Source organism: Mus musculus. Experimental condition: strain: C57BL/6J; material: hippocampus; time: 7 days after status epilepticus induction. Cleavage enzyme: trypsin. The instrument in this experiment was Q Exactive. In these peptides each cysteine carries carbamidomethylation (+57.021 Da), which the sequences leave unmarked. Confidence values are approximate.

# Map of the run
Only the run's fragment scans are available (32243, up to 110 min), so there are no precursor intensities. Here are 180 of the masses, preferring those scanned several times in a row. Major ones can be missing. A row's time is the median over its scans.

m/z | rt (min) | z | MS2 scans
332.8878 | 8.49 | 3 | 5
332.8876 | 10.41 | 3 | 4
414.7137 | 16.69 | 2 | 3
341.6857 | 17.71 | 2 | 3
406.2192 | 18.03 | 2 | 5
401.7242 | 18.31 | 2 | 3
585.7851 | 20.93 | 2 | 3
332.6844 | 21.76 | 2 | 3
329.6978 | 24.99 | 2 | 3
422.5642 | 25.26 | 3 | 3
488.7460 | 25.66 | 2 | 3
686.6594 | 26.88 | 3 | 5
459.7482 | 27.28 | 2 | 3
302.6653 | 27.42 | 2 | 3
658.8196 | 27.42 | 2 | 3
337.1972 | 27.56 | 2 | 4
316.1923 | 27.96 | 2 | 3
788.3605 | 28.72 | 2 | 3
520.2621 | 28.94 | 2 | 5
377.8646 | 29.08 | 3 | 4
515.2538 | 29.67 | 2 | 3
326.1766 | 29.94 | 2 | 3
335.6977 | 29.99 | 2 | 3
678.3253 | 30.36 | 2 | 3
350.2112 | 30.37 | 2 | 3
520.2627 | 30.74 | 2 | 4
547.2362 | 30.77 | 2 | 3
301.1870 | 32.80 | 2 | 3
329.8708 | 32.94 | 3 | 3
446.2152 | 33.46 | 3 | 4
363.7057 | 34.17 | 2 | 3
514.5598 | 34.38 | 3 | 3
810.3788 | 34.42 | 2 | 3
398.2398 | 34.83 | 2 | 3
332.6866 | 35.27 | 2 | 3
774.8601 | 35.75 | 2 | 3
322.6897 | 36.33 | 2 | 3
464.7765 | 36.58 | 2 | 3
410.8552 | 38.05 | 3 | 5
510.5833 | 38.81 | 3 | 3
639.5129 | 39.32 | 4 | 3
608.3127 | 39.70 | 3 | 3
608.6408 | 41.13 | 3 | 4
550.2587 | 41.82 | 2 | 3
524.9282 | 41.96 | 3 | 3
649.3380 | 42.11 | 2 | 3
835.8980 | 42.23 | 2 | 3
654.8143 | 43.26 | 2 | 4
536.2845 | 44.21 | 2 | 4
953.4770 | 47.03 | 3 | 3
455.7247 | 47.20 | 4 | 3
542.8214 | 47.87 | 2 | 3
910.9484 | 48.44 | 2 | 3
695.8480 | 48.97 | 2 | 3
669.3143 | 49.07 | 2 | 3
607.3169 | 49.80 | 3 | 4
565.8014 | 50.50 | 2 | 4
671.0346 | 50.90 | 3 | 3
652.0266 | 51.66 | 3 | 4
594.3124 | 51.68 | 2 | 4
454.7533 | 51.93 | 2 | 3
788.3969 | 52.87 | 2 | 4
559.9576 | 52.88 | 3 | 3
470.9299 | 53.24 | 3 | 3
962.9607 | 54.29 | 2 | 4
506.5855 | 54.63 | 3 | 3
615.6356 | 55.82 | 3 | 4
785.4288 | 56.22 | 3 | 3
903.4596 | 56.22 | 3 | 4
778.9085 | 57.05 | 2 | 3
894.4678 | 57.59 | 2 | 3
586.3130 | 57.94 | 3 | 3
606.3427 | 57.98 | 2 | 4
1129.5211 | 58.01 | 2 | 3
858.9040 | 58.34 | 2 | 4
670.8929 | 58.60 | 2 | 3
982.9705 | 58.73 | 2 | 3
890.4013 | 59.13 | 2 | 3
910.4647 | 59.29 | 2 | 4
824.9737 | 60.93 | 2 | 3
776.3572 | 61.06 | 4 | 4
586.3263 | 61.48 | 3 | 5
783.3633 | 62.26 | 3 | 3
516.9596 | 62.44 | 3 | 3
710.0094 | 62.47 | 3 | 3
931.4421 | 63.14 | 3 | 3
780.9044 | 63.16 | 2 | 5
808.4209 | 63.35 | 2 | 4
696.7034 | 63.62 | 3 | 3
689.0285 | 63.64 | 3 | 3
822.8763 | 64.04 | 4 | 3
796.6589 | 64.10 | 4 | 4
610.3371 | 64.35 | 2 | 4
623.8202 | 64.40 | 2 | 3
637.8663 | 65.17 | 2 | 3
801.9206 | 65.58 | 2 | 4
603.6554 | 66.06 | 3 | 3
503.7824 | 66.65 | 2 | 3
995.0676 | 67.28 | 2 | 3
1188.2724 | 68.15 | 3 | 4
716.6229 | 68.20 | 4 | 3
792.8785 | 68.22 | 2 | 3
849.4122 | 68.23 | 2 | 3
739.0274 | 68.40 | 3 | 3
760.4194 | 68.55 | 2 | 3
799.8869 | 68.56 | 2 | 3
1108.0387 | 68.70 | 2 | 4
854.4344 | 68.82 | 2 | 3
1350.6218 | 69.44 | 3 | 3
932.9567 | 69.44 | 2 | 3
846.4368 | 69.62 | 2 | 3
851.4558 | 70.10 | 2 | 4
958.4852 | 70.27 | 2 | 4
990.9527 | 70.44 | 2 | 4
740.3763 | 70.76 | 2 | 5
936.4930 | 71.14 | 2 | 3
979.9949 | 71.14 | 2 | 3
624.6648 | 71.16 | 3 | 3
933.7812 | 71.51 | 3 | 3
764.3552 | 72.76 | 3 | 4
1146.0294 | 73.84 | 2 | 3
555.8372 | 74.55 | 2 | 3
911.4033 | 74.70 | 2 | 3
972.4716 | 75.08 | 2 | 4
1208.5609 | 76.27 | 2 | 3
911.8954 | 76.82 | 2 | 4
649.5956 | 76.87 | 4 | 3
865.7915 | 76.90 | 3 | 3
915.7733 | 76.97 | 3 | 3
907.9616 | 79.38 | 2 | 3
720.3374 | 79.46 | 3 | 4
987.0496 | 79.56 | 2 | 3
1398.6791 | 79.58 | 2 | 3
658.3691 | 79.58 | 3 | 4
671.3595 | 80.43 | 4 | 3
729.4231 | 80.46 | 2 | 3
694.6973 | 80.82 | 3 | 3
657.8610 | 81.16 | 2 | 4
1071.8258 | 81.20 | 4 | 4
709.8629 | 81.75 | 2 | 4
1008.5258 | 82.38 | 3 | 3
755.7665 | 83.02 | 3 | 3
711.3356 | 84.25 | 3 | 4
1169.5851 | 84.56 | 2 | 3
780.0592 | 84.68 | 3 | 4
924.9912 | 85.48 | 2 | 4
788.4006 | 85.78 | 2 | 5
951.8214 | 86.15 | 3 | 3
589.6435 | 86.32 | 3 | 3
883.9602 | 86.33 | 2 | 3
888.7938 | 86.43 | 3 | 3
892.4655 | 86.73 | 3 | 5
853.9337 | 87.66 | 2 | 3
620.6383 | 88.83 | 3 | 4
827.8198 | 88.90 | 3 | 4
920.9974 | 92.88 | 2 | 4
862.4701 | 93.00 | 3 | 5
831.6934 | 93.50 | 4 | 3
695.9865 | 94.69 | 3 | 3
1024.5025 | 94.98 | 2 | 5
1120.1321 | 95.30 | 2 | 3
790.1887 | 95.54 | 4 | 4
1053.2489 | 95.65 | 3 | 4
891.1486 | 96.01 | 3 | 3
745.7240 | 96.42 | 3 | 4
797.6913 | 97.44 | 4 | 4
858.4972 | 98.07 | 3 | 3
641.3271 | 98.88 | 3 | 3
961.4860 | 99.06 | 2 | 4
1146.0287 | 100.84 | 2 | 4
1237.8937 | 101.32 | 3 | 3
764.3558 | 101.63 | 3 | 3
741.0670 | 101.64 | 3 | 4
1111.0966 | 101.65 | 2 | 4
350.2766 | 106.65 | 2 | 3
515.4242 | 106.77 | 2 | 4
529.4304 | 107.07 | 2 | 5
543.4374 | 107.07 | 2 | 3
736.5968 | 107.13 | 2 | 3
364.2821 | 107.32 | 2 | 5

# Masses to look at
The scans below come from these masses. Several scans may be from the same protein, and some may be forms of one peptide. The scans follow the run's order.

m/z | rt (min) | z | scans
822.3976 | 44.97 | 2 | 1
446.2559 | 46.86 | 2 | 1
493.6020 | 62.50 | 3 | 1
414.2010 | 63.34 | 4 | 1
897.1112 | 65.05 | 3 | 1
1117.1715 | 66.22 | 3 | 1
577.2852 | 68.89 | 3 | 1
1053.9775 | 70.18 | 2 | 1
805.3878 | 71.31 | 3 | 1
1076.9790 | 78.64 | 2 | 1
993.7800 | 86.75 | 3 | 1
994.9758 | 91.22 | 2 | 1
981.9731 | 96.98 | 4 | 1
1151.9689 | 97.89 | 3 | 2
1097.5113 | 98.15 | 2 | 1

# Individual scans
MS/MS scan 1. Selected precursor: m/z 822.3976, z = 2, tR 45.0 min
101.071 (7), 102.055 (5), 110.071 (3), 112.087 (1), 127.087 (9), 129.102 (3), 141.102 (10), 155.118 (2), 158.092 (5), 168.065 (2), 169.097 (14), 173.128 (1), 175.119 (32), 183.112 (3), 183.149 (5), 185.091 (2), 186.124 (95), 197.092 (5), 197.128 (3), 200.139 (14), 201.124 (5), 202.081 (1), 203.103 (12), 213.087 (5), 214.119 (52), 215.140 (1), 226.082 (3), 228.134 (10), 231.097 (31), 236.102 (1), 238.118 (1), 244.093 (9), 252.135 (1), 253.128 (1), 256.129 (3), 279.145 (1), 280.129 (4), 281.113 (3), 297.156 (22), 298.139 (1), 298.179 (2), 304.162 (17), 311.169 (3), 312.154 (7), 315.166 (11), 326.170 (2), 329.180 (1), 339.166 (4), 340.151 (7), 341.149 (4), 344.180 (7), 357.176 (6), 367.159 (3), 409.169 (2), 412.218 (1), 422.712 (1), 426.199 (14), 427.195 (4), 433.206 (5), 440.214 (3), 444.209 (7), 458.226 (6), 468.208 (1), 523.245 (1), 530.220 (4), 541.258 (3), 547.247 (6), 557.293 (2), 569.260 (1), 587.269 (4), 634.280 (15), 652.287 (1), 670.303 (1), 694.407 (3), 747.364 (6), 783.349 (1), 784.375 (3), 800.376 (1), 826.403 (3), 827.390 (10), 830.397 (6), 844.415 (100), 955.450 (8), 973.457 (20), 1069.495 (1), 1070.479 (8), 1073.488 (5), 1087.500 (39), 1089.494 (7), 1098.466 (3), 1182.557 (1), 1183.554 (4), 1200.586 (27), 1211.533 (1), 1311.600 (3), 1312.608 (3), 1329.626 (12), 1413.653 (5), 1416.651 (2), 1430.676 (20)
Possible peptides: {"NVTELNEPLSNEER": "very high"}
Protein: 14-3-3 protein gamma (Ywhag, P61982)
Peaks accounted for:
y7: 844.415
a2: 186.124
b2: 214.119
y9: 1087.500
y1: 175.119
int. TE: 231.097
y10: 1200.586
b3-18: 297.156
y12: 1430.676
y8: 973.457
y2: 304.162
y5: 634.280
b4-18: 426.199
int. LN-28: 200.139
y11: 1329.626
int. TE-28: 203.103
b3: 315.166
y7-17: 827.390
int. LN: 228.134
int. NE: 244.093
y9-17: 1070.479
y8-18: 955.450
int. TEL: 344.180
b4: 444.209
y4: 547.247
int. ELN: 357.176
int. TELN: 458.226
y6: 747.364
y1-17: 158.092
int. TE-18: 213.087
E immonium: 102.055
y12-17: 1413.653
int. VT: 201.124
b2-17: 197.092
y3: 433.206
int. ELN-18: 339.166
y4-17: 530.220
y10-17: 1183.554
int. PLSNE: 541.258
int. NE-18: 226.082
int. VT-18: 183.112
y11-17: 1312.608
y7-18: 826.403
b5: 557.293
int. TEL-18: 326.170
int. PLSN: 412.218
int. PLSNEE: 670.303
b3-17: 298.139
int. SN: 202.081
R-17 immonium: 112.087
b7: 800.376
y9-18: 1069.495
int. VT-28: 173.128
y7^2: 422.712
b7-17: 783.349

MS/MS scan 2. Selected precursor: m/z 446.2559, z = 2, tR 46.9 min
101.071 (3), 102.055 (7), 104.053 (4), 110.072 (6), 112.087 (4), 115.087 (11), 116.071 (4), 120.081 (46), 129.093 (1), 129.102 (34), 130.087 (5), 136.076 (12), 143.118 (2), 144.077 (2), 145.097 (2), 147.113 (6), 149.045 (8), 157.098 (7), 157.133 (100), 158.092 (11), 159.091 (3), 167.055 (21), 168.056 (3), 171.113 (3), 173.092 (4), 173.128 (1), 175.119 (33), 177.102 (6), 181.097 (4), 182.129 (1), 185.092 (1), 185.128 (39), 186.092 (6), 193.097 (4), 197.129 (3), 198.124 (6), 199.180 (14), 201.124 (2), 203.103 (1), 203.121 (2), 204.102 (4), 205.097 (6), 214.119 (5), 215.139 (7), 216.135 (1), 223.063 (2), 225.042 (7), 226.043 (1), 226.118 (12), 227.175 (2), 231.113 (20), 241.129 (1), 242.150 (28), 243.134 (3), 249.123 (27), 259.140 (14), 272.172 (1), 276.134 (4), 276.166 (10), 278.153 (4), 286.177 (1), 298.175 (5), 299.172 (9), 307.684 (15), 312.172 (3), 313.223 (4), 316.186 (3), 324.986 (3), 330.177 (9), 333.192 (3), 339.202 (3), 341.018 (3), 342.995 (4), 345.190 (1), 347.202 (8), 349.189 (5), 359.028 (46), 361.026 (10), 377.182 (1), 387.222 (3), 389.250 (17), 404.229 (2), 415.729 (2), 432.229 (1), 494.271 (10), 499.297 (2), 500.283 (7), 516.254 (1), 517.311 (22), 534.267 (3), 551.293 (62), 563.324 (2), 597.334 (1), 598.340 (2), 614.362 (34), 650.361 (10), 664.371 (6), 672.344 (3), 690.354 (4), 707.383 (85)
Possible peptides: {"ALGVGFATR": "very high"}
Protein: Fatty acid-binding protein, brain (Fabp7, P51880)
Peaks accounted for:
a2: 157.133
y7: 707.383
y5: 551.293
F immonium: 120.081
b2: 185.128
int. GV-28: 129.102
y1: 175.119
b3: 242.150
y2-17: 259.140
y1-17: 158.092
y4: 494.271
y6: 650.361
y2: 276.166
y3-17: 330.177
y3: 347.202
int. GV: 157.098
int. GF-28: 177.102
int. GF: 205.097
int. GVG: 214.119
R-17 immonium: 112.087
int. AT: 173.092
int. GFA: 276.134
y7-17: 690.354
int. LG: 171.113
y5-17: 534.267
int. AT-28: 145.097
b7-18: 598.340
int. LG-28: 143.118
y7-18^2: 345.190
int. GFAT: 377.182

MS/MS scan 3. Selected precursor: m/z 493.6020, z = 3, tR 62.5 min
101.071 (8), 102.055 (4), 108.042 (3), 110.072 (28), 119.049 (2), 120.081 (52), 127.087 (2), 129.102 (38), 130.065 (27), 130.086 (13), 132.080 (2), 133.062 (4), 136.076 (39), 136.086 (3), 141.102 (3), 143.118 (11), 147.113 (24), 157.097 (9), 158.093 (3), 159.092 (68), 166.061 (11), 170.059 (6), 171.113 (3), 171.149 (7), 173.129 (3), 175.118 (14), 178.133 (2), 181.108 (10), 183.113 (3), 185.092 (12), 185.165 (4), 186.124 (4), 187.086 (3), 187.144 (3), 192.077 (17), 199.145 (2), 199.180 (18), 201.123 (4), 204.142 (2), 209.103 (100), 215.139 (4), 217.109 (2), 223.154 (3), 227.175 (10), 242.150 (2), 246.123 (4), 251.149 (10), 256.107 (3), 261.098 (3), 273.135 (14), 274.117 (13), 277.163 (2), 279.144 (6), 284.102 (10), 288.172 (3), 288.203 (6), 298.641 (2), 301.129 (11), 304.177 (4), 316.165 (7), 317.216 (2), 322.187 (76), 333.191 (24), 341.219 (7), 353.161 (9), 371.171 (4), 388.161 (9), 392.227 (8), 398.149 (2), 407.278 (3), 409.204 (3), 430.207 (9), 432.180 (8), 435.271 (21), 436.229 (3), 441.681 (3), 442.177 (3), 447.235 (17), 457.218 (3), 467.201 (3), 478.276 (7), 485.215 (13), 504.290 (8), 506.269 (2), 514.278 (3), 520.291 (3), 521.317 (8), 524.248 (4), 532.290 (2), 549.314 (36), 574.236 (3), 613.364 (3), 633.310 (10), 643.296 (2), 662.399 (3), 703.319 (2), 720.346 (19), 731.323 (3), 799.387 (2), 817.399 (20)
Possible peptides: {"AHLLNIPSWNWK": "very high"}
Protein: Calcium-activated potassium channel subunit alpha-1 (Kcnma1, Q08460)
Peaks accounted for:
b2: 209.103
b3: 322.187
W immonium: 159.092
y1-18: 129.102
b5: 549.314
H immonium: 110.072
y2: 333.191
y1: 147.113
b4: 435.271
y6: 817.399
y5: 720.346
int. LL-28: 199.180
y3: 447.235
int. WN-28: 273.135
int. SW: 274.117
int. PSWN: 485.215
y1-17: 130.086
int. PS: 185.092
int. WN: 301.129
int. HL: 251.149
a2: 181.108
y4: 633.310
int. LL: 227.175
y3-17: 430.207
int. PS-28: 157.097
int. SWN: 388.161
int. PSW-18: 353.161
a5: 521.317
int. LLN: 341.219
y2-17: 316.165
int. HLLN: 478.276
b3-18: 304.177
int. SW-28: 246.123
int. PSW: 371.171
y6^2: 409.204
int. HL-28: 223.154
int. SW-18: 256.107
b6: 662.399
a4: 407.278
int. SWNW: 574.236
b5-17: 532.290
y6-18: 799.387
y5-17: 703.319

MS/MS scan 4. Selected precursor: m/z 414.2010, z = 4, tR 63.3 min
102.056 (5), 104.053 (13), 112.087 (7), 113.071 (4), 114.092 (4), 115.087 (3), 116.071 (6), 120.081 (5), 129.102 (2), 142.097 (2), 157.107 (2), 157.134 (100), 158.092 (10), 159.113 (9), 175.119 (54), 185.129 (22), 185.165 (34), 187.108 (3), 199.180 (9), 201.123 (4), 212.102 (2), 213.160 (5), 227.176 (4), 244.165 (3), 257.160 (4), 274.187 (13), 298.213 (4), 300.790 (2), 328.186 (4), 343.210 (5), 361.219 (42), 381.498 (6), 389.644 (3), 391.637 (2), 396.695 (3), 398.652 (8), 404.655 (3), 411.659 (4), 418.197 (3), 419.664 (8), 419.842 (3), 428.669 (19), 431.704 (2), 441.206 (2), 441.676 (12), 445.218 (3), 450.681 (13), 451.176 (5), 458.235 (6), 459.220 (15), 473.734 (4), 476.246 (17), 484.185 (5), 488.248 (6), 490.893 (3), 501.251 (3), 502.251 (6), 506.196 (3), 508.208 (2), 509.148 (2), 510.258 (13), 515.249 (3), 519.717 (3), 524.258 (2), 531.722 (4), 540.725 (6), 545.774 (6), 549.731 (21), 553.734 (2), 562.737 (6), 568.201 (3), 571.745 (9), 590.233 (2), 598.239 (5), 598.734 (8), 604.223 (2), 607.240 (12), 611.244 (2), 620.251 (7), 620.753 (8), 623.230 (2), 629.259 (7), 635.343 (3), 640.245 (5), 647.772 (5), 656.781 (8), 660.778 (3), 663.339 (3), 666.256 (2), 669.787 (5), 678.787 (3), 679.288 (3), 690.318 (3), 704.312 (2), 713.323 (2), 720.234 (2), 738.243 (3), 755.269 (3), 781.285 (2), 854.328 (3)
Possible peptides: {"AILVDLEPGTMDSVR and a calcium ion in place of two protons (+37.947 Da), position not fixed by the fragments": "high"}
Protein: Tubulin beta-2B chain (Tubb2b, Q9CWF2) (or a close relative)
Peaks accounted for:
a2: 157.134
y1: 175.119
y3: 361.219
int. LV-28: 185.165
b2: 185.129
y4: 476.246
y4-17: 459.220
y2: 274.187
M immonium: 104.053
y1-17: 158.092
int. SV-28: 159.113
int. IL-28: 199.180
y11-18^2 M+1: 620.753
y11-18^2: 620.251
y11^2: 629.259
R-17 immonium: 112.087
y4-18: 458.235
y3-18: 343.210
y12-18^2: 669.787
int. LV: 213.160
E immonium: 102.056
b3: 298.213
int. IL: 227.176
y2-17: 257.160
y12^2 M+1: 679.288
a6: 635.343
int. SV: 187.108
y12^2: 678.787
y6-18: 690.318
b6: 663.339
y1-18: 157.107
y8^2: 431.704

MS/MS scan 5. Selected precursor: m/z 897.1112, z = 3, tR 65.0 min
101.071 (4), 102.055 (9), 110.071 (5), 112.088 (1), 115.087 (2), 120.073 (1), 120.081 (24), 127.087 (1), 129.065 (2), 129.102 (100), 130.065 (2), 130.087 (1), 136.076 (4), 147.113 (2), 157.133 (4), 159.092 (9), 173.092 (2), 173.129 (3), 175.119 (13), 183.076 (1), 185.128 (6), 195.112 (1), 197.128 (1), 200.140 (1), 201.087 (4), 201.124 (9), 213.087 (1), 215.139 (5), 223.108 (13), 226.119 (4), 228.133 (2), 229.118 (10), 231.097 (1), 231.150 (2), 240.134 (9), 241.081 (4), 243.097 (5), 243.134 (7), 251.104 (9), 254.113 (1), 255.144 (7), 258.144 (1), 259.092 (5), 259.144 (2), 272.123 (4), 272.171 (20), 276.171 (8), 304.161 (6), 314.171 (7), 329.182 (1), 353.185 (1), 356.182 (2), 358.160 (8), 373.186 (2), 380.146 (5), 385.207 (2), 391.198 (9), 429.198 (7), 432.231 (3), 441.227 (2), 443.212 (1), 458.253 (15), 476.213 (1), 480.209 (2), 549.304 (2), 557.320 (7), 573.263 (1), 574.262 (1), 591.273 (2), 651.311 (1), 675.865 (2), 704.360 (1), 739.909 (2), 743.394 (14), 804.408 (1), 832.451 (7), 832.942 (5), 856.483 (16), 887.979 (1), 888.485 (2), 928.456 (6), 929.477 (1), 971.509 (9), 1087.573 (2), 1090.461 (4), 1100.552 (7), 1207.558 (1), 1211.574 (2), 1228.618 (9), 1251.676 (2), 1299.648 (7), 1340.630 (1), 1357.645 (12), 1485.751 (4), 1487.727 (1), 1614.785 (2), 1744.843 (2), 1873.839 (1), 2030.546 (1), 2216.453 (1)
Possible peptides: {"FKDLEALEEEKEQEDLWVWPR": "very high"}
Protein: Brevican core protein (Bcan, Q61361)
Peaks accounted for:
F immonium: 120.081
y2: 272.171
y6: 856.483
y3: 458.253
y5: 743.394
y1: 175.119
y10: 1357.645
y9: 1228.618
y7: 971.509
b3: 391.198
W immonium: 159.092
E immonium: 102.055
int. DLE: 358.160
b2: 276.171
y4: 557.320
y8: 1100.552
int. DLEA: 429.198
y2-17: 255.144
int. LEA: 314.171
Q immonium: 101.071
y11: 1485.751
y3-17: 441.227
y9-17: 1211.574
y12: 1614.785
b2-17: 259.144
b3-18: 373.186
y10-17: 1340.630
int. EALE: 443.212
R-17 immonium: 112.088
b6: 704.360

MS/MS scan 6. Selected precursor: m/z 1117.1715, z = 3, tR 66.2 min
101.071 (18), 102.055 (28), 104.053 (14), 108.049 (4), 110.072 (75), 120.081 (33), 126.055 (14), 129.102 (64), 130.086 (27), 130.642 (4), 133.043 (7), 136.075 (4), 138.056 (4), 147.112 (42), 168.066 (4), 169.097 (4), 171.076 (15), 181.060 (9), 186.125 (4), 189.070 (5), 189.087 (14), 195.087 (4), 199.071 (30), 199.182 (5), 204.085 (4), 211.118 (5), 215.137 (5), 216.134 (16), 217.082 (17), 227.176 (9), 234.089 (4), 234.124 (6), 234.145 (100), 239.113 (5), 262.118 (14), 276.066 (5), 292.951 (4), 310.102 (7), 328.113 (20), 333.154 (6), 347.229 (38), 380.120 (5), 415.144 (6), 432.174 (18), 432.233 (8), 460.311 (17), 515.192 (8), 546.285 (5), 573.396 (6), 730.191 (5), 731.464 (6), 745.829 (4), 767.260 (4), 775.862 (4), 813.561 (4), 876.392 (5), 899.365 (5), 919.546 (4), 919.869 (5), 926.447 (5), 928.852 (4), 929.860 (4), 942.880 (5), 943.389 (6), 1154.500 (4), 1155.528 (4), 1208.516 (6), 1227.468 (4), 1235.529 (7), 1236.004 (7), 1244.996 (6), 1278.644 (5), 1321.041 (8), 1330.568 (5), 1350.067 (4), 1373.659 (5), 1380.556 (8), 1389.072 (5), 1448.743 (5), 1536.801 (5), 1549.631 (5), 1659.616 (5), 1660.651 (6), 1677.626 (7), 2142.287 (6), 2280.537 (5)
Possible peptides: {"ESESCDCLQGFQLTHSLGGGTGSGMGTLLISK with a sodium ion in place of a proton (+21.982 Da); the site is not settled": "low"}
Protein: Tubulin beta-2B chain (Tubb2b, Q9CWF2) (or a close relative), if the peptide is right
Peaks accounted for:
y2: 234.145
H immonium: 110.072
y1-18: 129.102
y1: 147.112
y3: 347.229
F immonium: 120.081
b2-18: 199.071
a1: 102.055
y1-17: 130.086
b3-18: 328.113
Q immonium: 101.071
b2: 217.082
y4: 460.311
y2-18: 216.134
M immonium: 104.053
a2: 189.087
int. LL: 227.176
b27-17^2: 1380.556
b24-17^2: 1236.004
C(cam) immonium: 133.043
int. QGF: 333.154
y5: 573.396
y7: 731.464
b4-18: 415.144
b27^2: 1389.072
int. TH: 239.113
b6: 730.191
int. TH-28: 211.118
int. GM: 189.070
int. LT: 215.137
int. LL-28: 199.182

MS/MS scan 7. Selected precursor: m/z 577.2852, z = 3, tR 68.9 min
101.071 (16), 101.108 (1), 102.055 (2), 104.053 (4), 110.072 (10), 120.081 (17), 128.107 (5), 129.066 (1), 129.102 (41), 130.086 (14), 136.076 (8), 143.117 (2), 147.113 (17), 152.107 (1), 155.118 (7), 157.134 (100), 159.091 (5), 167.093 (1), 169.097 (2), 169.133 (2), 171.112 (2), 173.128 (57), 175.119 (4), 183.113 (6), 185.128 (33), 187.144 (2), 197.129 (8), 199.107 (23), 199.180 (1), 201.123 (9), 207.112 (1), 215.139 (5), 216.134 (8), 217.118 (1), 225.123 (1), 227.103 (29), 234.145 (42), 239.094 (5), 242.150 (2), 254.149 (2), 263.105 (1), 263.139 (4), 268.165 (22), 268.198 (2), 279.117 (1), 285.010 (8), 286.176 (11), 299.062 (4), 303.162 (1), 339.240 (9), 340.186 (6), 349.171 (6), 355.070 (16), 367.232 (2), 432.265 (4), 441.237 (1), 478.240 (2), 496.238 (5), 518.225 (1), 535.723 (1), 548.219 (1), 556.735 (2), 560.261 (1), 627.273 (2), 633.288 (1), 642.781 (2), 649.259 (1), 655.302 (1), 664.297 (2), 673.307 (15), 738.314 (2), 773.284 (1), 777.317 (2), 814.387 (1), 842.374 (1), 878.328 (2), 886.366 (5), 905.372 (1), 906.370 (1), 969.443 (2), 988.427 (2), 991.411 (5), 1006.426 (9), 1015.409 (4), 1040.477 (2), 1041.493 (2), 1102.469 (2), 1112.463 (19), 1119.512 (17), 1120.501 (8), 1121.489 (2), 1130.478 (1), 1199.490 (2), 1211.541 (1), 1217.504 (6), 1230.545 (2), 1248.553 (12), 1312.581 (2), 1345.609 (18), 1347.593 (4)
Possible peptides: {"ALTVPELTQQMFDSK plus a sodium ion in place of a proton (+21.982 Da), site not determined": "high"}
Protein: Tubulin beta-2B chain (Tubb2b, Q9CWF2) (or a close relative)
Peaks accounted for:
a2: 157.134
int. TV-28: 173.128
y2: 234.145
y1-18: 129.102
b2: 185.128
int. PE: 227.103
int. PE-28: 199.107
b3-18: 268.165
y11: 1345.609
F immonium: 120.081
y1: 147.113
y9: 1119.512
Q immonium: 101.071
y11^2: 673.307
y1-17: 130.086
y10: 1248.553
b3: 286.176
y8: 1006.426
int. TV: 201.123
y2-18: 216.134
int. VP: 197.129
int. PEL: 340.186
int. TV-18: 183.113
int. LT: 215.139
M immonium: 104.053
y6: 777.317
y11-18^2: 664.297
int. LT-28: 187.144
y10-18: 1230.545
int. VP-28: 169.133
E immonium: 102.055
b4-18: 367.232
y7 M+1: 906.370
y4: 518.225
y7: 905.372
K immonium: 101.108
y2-17: 217.118
int. PELT: 441.237
int. MF: 279.117
y5: 649.259
y9^2: 560.261

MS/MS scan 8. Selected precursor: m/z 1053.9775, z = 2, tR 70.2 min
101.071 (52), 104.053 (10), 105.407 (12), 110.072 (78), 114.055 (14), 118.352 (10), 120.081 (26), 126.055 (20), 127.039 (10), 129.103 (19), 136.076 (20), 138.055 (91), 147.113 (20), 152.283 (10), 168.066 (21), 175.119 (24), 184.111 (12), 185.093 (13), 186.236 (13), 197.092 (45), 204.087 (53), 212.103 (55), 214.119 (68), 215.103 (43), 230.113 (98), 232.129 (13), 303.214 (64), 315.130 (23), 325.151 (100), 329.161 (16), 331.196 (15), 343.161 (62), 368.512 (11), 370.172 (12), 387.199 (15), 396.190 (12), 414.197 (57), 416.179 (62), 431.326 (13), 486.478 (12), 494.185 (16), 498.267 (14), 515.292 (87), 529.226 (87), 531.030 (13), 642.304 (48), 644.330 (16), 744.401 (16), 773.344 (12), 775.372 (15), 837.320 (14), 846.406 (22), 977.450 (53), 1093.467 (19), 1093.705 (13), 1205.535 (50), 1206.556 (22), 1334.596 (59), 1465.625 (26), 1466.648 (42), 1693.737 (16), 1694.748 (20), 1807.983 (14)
Possible peptides: {"[+42.0106]-ATQADLMELDMAMEPDRK": "very high"}
Protein: Catenin beta-1 (Ctnnb1, Q02248)
Peaks accounted for:
b3-18: 325.151
int. TQ: 230.113
b5: 529.226
y4: 515.292
y2: 303.214
b3: 343.161
int. TQAD: 416.179
y11: 1334.596
b4: 414.197
int. TQ-18: 212.103
y8: 977.450
Q immonium: 101.071
b6: 642.304
b2-18: 197.092
b2: 215.103
y12: 1465.625
int. QAD: 315.130
y7: 846.406
y14 M+1: 1694.748
y1: 147.113
y1-18: 129.103
y5: 644.330
y14: 1693.737
y6: 775.372
y4-17: 498.267
b1: 114.055
b4-18: 396.190
b7: 773.344
M immonium: 104.053

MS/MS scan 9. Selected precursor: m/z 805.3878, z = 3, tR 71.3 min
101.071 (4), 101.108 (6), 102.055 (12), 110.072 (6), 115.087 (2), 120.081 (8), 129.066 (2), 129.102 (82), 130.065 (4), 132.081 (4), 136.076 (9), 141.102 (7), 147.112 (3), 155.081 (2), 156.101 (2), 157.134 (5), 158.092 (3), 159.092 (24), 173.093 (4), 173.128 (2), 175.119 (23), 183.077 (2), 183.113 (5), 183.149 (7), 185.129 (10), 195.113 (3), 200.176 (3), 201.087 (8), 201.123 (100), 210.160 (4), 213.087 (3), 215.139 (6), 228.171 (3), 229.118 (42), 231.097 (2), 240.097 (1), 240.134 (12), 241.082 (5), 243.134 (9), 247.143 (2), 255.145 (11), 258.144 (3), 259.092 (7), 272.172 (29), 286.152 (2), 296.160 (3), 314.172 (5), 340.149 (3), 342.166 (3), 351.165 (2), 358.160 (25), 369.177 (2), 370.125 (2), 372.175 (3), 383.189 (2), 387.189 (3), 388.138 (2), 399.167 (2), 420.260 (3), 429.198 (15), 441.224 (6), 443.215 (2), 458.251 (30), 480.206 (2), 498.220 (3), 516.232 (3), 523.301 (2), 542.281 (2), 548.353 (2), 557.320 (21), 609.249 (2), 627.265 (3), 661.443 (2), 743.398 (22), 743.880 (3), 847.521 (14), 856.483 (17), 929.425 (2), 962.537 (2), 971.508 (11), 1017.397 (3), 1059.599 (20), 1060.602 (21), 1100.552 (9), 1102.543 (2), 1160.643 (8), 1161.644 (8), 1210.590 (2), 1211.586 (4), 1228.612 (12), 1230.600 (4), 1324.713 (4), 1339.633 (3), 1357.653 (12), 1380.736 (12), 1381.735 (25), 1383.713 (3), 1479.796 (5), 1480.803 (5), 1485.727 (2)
Against scan 5, the neutral mass is about 275.17 Da lighter. Shared peaks include scan 5's y3, y4, y5, y6, y7, y8, y9 and y10. Moved by the same mass: that scan's b6 to 429.198 (b4 here).
Possible peptides: {"DLEALEEEKEQEDLWVWPR": "very high"}
Protein: Brevican core protein (Bcan, Q61361)
Peaks accounted for:
a2: 201.123
b2: 229.118
y3: 458.251
y2: 272.172
b3: 358.160
W immonium: 159.092
y1: 175.119
y5: 743.398
y4: 557.320
y6: 856.483
b4: 429.198
int. EK-18: 240.134
y9: 1228.612
E immonium: 102.055
y10: 1357.653
y2-17: 255.145
y7: 971.508
int. AL: 185.129
y8: 1100.552
int. LE: 243.134
int. EA: 201.087
int. EE: 259.092
int. LE-28: 215.139
y3-17: 441.224
K immonium: 101.108
int. LEA: 314.172
int. EE-18: 241.082
int. AL-28: 157.134
int. EA-28: 173.093
Q immonium: 101.071
y9-17: 1211.586
y1-17: 158.092
int. EK: 258.144
int. EEK: 387.189
y10-18: 1339.633
int. EEEK: 516.232
b3-18: 340.149
int. LEE: 372.175
int. LEA-18: 296.160
int. EA-18: 183.077
int. WV: 286.152
y9-18: 1210.590
int. EEK-18: 369.177
int. EALE: 443.215
int. EEE: 388.138
b5: 542.281
int. EEE-18: 370.125
int. EE-28: 231.097
Likely co-fragmented peptide: KVGYTPDWIFLLR, 2+, precursor 804.45. Ions: b2 228.171, y4 548.353, y5 661.443, y6 847.521, y8 1059.599, y9 1160.643, y11 1380.736, y12 1479.796

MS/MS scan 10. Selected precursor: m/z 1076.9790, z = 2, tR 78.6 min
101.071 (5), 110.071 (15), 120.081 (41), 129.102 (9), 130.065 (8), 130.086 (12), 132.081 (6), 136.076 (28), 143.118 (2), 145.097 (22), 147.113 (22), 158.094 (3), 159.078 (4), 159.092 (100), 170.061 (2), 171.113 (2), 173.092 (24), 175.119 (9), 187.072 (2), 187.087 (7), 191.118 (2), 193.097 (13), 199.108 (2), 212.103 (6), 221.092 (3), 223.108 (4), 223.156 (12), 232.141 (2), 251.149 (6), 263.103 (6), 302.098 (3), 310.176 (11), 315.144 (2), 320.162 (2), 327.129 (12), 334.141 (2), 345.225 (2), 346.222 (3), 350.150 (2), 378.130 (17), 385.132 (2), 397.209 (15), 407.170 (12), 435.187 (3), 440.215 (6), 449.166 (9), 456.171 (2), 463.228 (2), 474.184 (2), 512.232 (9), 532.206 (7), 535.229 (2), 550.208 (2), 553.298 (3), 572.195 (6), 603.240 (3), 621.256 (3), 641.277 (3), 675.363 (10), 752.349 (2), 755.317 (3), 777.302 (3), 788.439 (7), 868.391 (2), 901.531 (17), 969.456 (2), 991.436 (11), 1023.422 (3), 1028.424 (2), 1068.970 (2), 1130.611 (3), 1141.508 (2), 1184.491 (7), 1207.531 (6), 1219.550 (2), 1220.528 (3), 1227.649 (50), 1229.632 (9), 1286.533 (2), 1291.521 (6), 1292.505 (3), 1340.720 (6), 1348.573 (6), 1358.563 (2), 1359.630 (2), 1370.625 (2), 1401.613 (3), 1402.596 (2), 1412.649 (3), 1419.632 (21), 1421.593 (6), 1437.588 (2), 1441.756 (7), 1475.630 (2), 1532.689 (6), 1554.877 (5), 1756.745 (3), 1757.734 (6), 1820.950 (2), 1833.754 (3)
Possible peptides: {"TAFDDAIAELDTLNEDSYK + a sodium ion in place of a proton (+21.982 Da) (site open)": "high"}
Protein: 14-3-3 protein gamma (Ywhag, P61982)
Peaks accounted for:
F immonium: 120.081
Y immonium: 136.076
b2: 173.092
y1: 147.113
a2: 145.097
y12: 1419.632
int. FDD: 378.130
y3: 397.209
y1-17: 130.086
y2: 310.176
y1-18: 129.102
int. AFDD: 449.166
y4: 512.232
b11: 1184.491
b5-18: 532.206
y13: 1532.689
b16 M+1: 1757.734
y11: 1348.573
int. DDA: 302.098
y12-18: 1401.613
b6-18: 603.240
b4: 435.187
y6: 755.317
b16: 1756.745
b6: 621.256
y5: 641.277
y10: 1219.550
b3: 320.162
int. AFD: 334.141
y8: 969.456
b5: 550.208
y12-17: 1402.596
y7: 868.391

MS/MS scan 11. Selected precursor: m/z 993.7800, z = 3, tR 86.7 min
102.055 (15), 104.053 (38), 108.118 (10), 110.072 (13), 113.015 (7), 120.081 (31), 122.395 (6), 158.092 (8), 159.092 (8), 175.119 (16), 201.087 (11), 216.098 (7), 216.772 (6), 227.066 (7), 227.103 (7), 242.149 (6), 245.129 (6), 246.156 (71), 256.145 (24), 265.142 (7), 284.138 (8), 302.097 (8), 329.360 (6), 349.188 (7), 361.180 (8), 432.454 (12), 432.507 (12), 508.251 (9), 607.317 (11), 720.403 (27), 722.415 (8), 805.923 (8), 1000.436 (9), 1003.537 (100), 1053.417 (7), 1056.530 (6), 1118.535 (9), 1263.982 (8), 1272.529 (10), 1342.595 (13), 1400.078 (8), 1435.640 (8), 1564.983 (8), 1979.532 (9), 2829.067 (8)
Possible peptides: {"EDGFTAEHLAAEAMAADMDPWLVFDAR": "high"}
Protein: UPF0696 protein C11orf68 homolog (Bles03, Q8VD62)
Peaks accounted for:
y8: 1003.537
y2: 246.156
M immonium: 104.053
F immonium: 120.081
y6: 720.403
int. PW-28: 256.145
y1: 175.119
a1: 102.055
H immonium: 110.072
b13: 1342.595
int. AE: 201.087
y5: 607.317
y4: 508.251
b9: 1000.436
int. PW: 284.138
y3: 361.180
y1-17: 158.092
W immonium: 159.092
b3: 302.097
b2-18: 227.066

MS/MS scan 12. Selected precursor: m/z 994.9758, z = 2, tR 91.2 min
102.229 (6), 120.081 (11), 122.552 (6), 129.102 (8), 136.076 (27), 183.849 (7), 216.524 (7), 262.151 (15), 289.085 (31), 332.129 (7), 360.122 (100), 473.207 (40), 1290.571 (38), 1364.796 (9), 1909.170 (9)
Possible peptides: {"[+42.0106]-MDALIIPVTMEVPCDSR": "high"}
Protein: Calcium-activated potassium channel subunit alpha-1 (Kcnma1, Q08460)
Peaks accounted for:
b3: 360.122
b4: 473.207
y11: 1290.571
b2: 289.085
y2: 262.151
a3: 332.129

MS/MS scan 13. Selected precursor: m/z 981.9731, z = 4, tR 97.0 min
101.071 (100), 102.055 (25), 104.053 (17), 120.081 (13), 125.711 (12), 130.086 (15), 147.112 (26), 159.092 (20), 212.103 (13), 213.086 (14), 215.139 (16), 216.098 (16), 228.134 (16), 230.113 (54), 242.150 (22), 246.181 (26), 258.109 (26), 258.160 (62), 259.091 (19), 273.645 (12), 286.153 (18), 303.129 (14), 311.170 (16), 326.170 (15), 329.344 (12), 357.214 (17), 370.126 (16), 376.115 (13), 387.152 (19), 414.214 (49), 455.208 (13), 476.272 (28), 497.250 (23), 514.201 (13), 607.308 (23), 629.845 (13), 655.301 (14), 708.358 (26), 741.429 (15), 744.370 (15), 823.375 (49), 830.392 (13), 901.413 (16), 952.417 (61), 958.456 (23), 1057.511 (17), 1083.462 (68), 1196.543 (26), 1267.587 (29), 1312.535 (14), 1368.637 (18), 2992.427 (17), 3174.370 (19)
Possible peptides: {"WVQTLSDQVQEELQSSQVTQELTALMEDTMTEVK": "high"}
Protein: Apolipoprotein E (Apoe, P08226)
Peaks accounted for:
Q immonium: 101.071
y9: 1083.462
a2: 258.160
y8: 952.417
int. QT: 230.113
y7: 823.375
b3: 414.214
y11: 1267.587
y4: 476.272
y6: 708.358
y2: 246.181
y10: 1196.543
y1: 147.112
int. QE: 258.109
E immonium: 102.055
y5: 607.308
b8: 958.456
b4-18: 497.250
int. LQ: 242.150
W immonium: 159.092
int. EE: 259.091
int. QEE: 387.152
y12: 1368.637
b2: 286.153
b9: 1057.511
y3-18: 357.214
M immonium: 104.053
int. TL: 215.139
int. VQ: 228.134
int. QS: 216.098
y1-17: 130.086
int. QSS: 303.129
b7: 830.392
int. QT-18: 212.103
int. MED: 376.115

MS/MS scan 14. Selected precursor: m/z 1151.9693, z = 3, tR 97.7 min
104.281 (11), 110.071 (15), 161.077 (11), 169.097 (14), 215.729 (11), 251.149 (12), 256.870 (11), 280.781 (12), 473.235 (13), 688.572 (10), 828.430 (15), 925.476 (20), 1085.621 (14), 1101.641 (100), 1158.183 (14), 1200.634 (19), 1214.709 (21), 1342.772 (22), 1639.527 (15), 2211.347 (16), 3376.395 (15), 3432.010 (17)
Possible peptides: {"HIFPVTFPFNPSSLALETIQIPASLGLGFIAR": "low"}
Protein: Unconventional myosin-Va (Myo5a, Q99104), if the peptide is right
Peaks accounted for:
y11: 1101.641
y13: 1342.772
y12: 1214.709
b10: 1200.634
H immonium: 110.071
b15^2: 828.430
int. PA: 169.097
b2: 251.149

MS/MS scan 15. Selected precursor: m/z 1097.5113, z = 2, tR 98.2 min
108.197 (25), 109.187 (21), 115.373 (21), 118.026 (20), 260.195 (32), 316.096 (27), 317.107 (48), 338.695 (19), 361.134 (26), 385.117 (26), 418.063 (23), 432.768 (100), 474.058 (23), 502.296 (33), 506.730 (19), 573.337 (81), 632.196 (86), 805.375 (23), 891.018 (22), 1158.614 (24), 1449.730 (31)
Possible peptides: unassigned

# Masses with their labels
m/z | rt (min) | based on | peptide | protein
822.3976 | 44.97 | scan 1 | NVTELNEPLSNEER | Ywhag
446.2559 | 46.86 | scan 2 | ALGVGFATR | Fabp7
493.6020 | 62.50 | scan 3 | AHLLNIPSWNWK | Kcnma1
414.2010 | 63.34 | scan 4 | AILVDLEPGTMDSVR with a calcium ion in place of two protons (+37.947 Da); the site is not settled | Tubb2b (or a close relative)
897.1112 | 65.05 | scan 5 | FKDLEALEEEKEQEDLWVWPR | Bcan
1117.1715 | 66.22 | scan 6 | ESESCDCLQGFQLTHSLGGGTGSGMGTLLISK with a sodium ion in place of a proton (+21.982 Da) (unlocalised) (only a guess) | Tubb2b (or a close relative), if the peptide is right
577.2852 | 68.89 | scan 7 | ALTVPELTQQMFDSK and a sodium ion in place of a proton (+21.982 Da), position not fixed by the fragments | Tubb2b (or a close relative)
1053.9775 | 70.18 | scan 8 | [+42.0106]-ATQADLMELDMAMEPDRK | Ctnnb1
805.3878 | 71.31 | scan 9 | DLEALEEEKEQEDLWVWPR | Bcan
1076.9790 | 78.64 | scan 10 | TAFDDAIAELDTLNEDSYK, carrying a sodium ion in place of a proton (+21.982 Da) at an undetermined site | Ywhag
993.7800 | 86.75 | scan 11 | EDGFTAEHLAAEAMAADMDPWLVFDAR | Bles03
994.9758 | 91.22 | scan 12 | [+42.0106]-MDALIIPVTMEVPCDSR | Kcnma1
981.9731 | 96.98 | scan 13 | WVQTLSDQVQEELQSSQVTQELTALMEDTMTEVK | Apoe
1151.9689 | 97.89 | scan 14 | HIFPVTFPFNPSSLALETIQIPASLGLGFIAR (uncertain) | Myo5a, if the peptide is right
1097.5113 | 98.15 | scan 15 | unknown | -

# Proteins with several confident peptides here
- Scans 1 and 10: 2 peptides of 14-3-3 protein gamma (Ywhag, P61982). These scans cover residues 29-42 and 199-217 of its 247 residues.
- Scans 3 and 12: 2 peptides of Calcium-activated potassium channel subunit alpha-1 (Kcnma1, Q08460). These scans cover residues 66-82 and 532-543 of its 1209 residues.
- Scans 4 and 7: 2 peptides of Tubulin beta-2B chain (Tubb2b, Q9CWF2). These scans cover residues 63-77 and 283-297 of its 445 residues. Each could also come from a close relative. Scan 6 may belong here too.
- Scans 5 and 9: 2 peptides of Brevican core protein (Bcan, Q61361). These scans cover residues 454-474 of its 883 residues.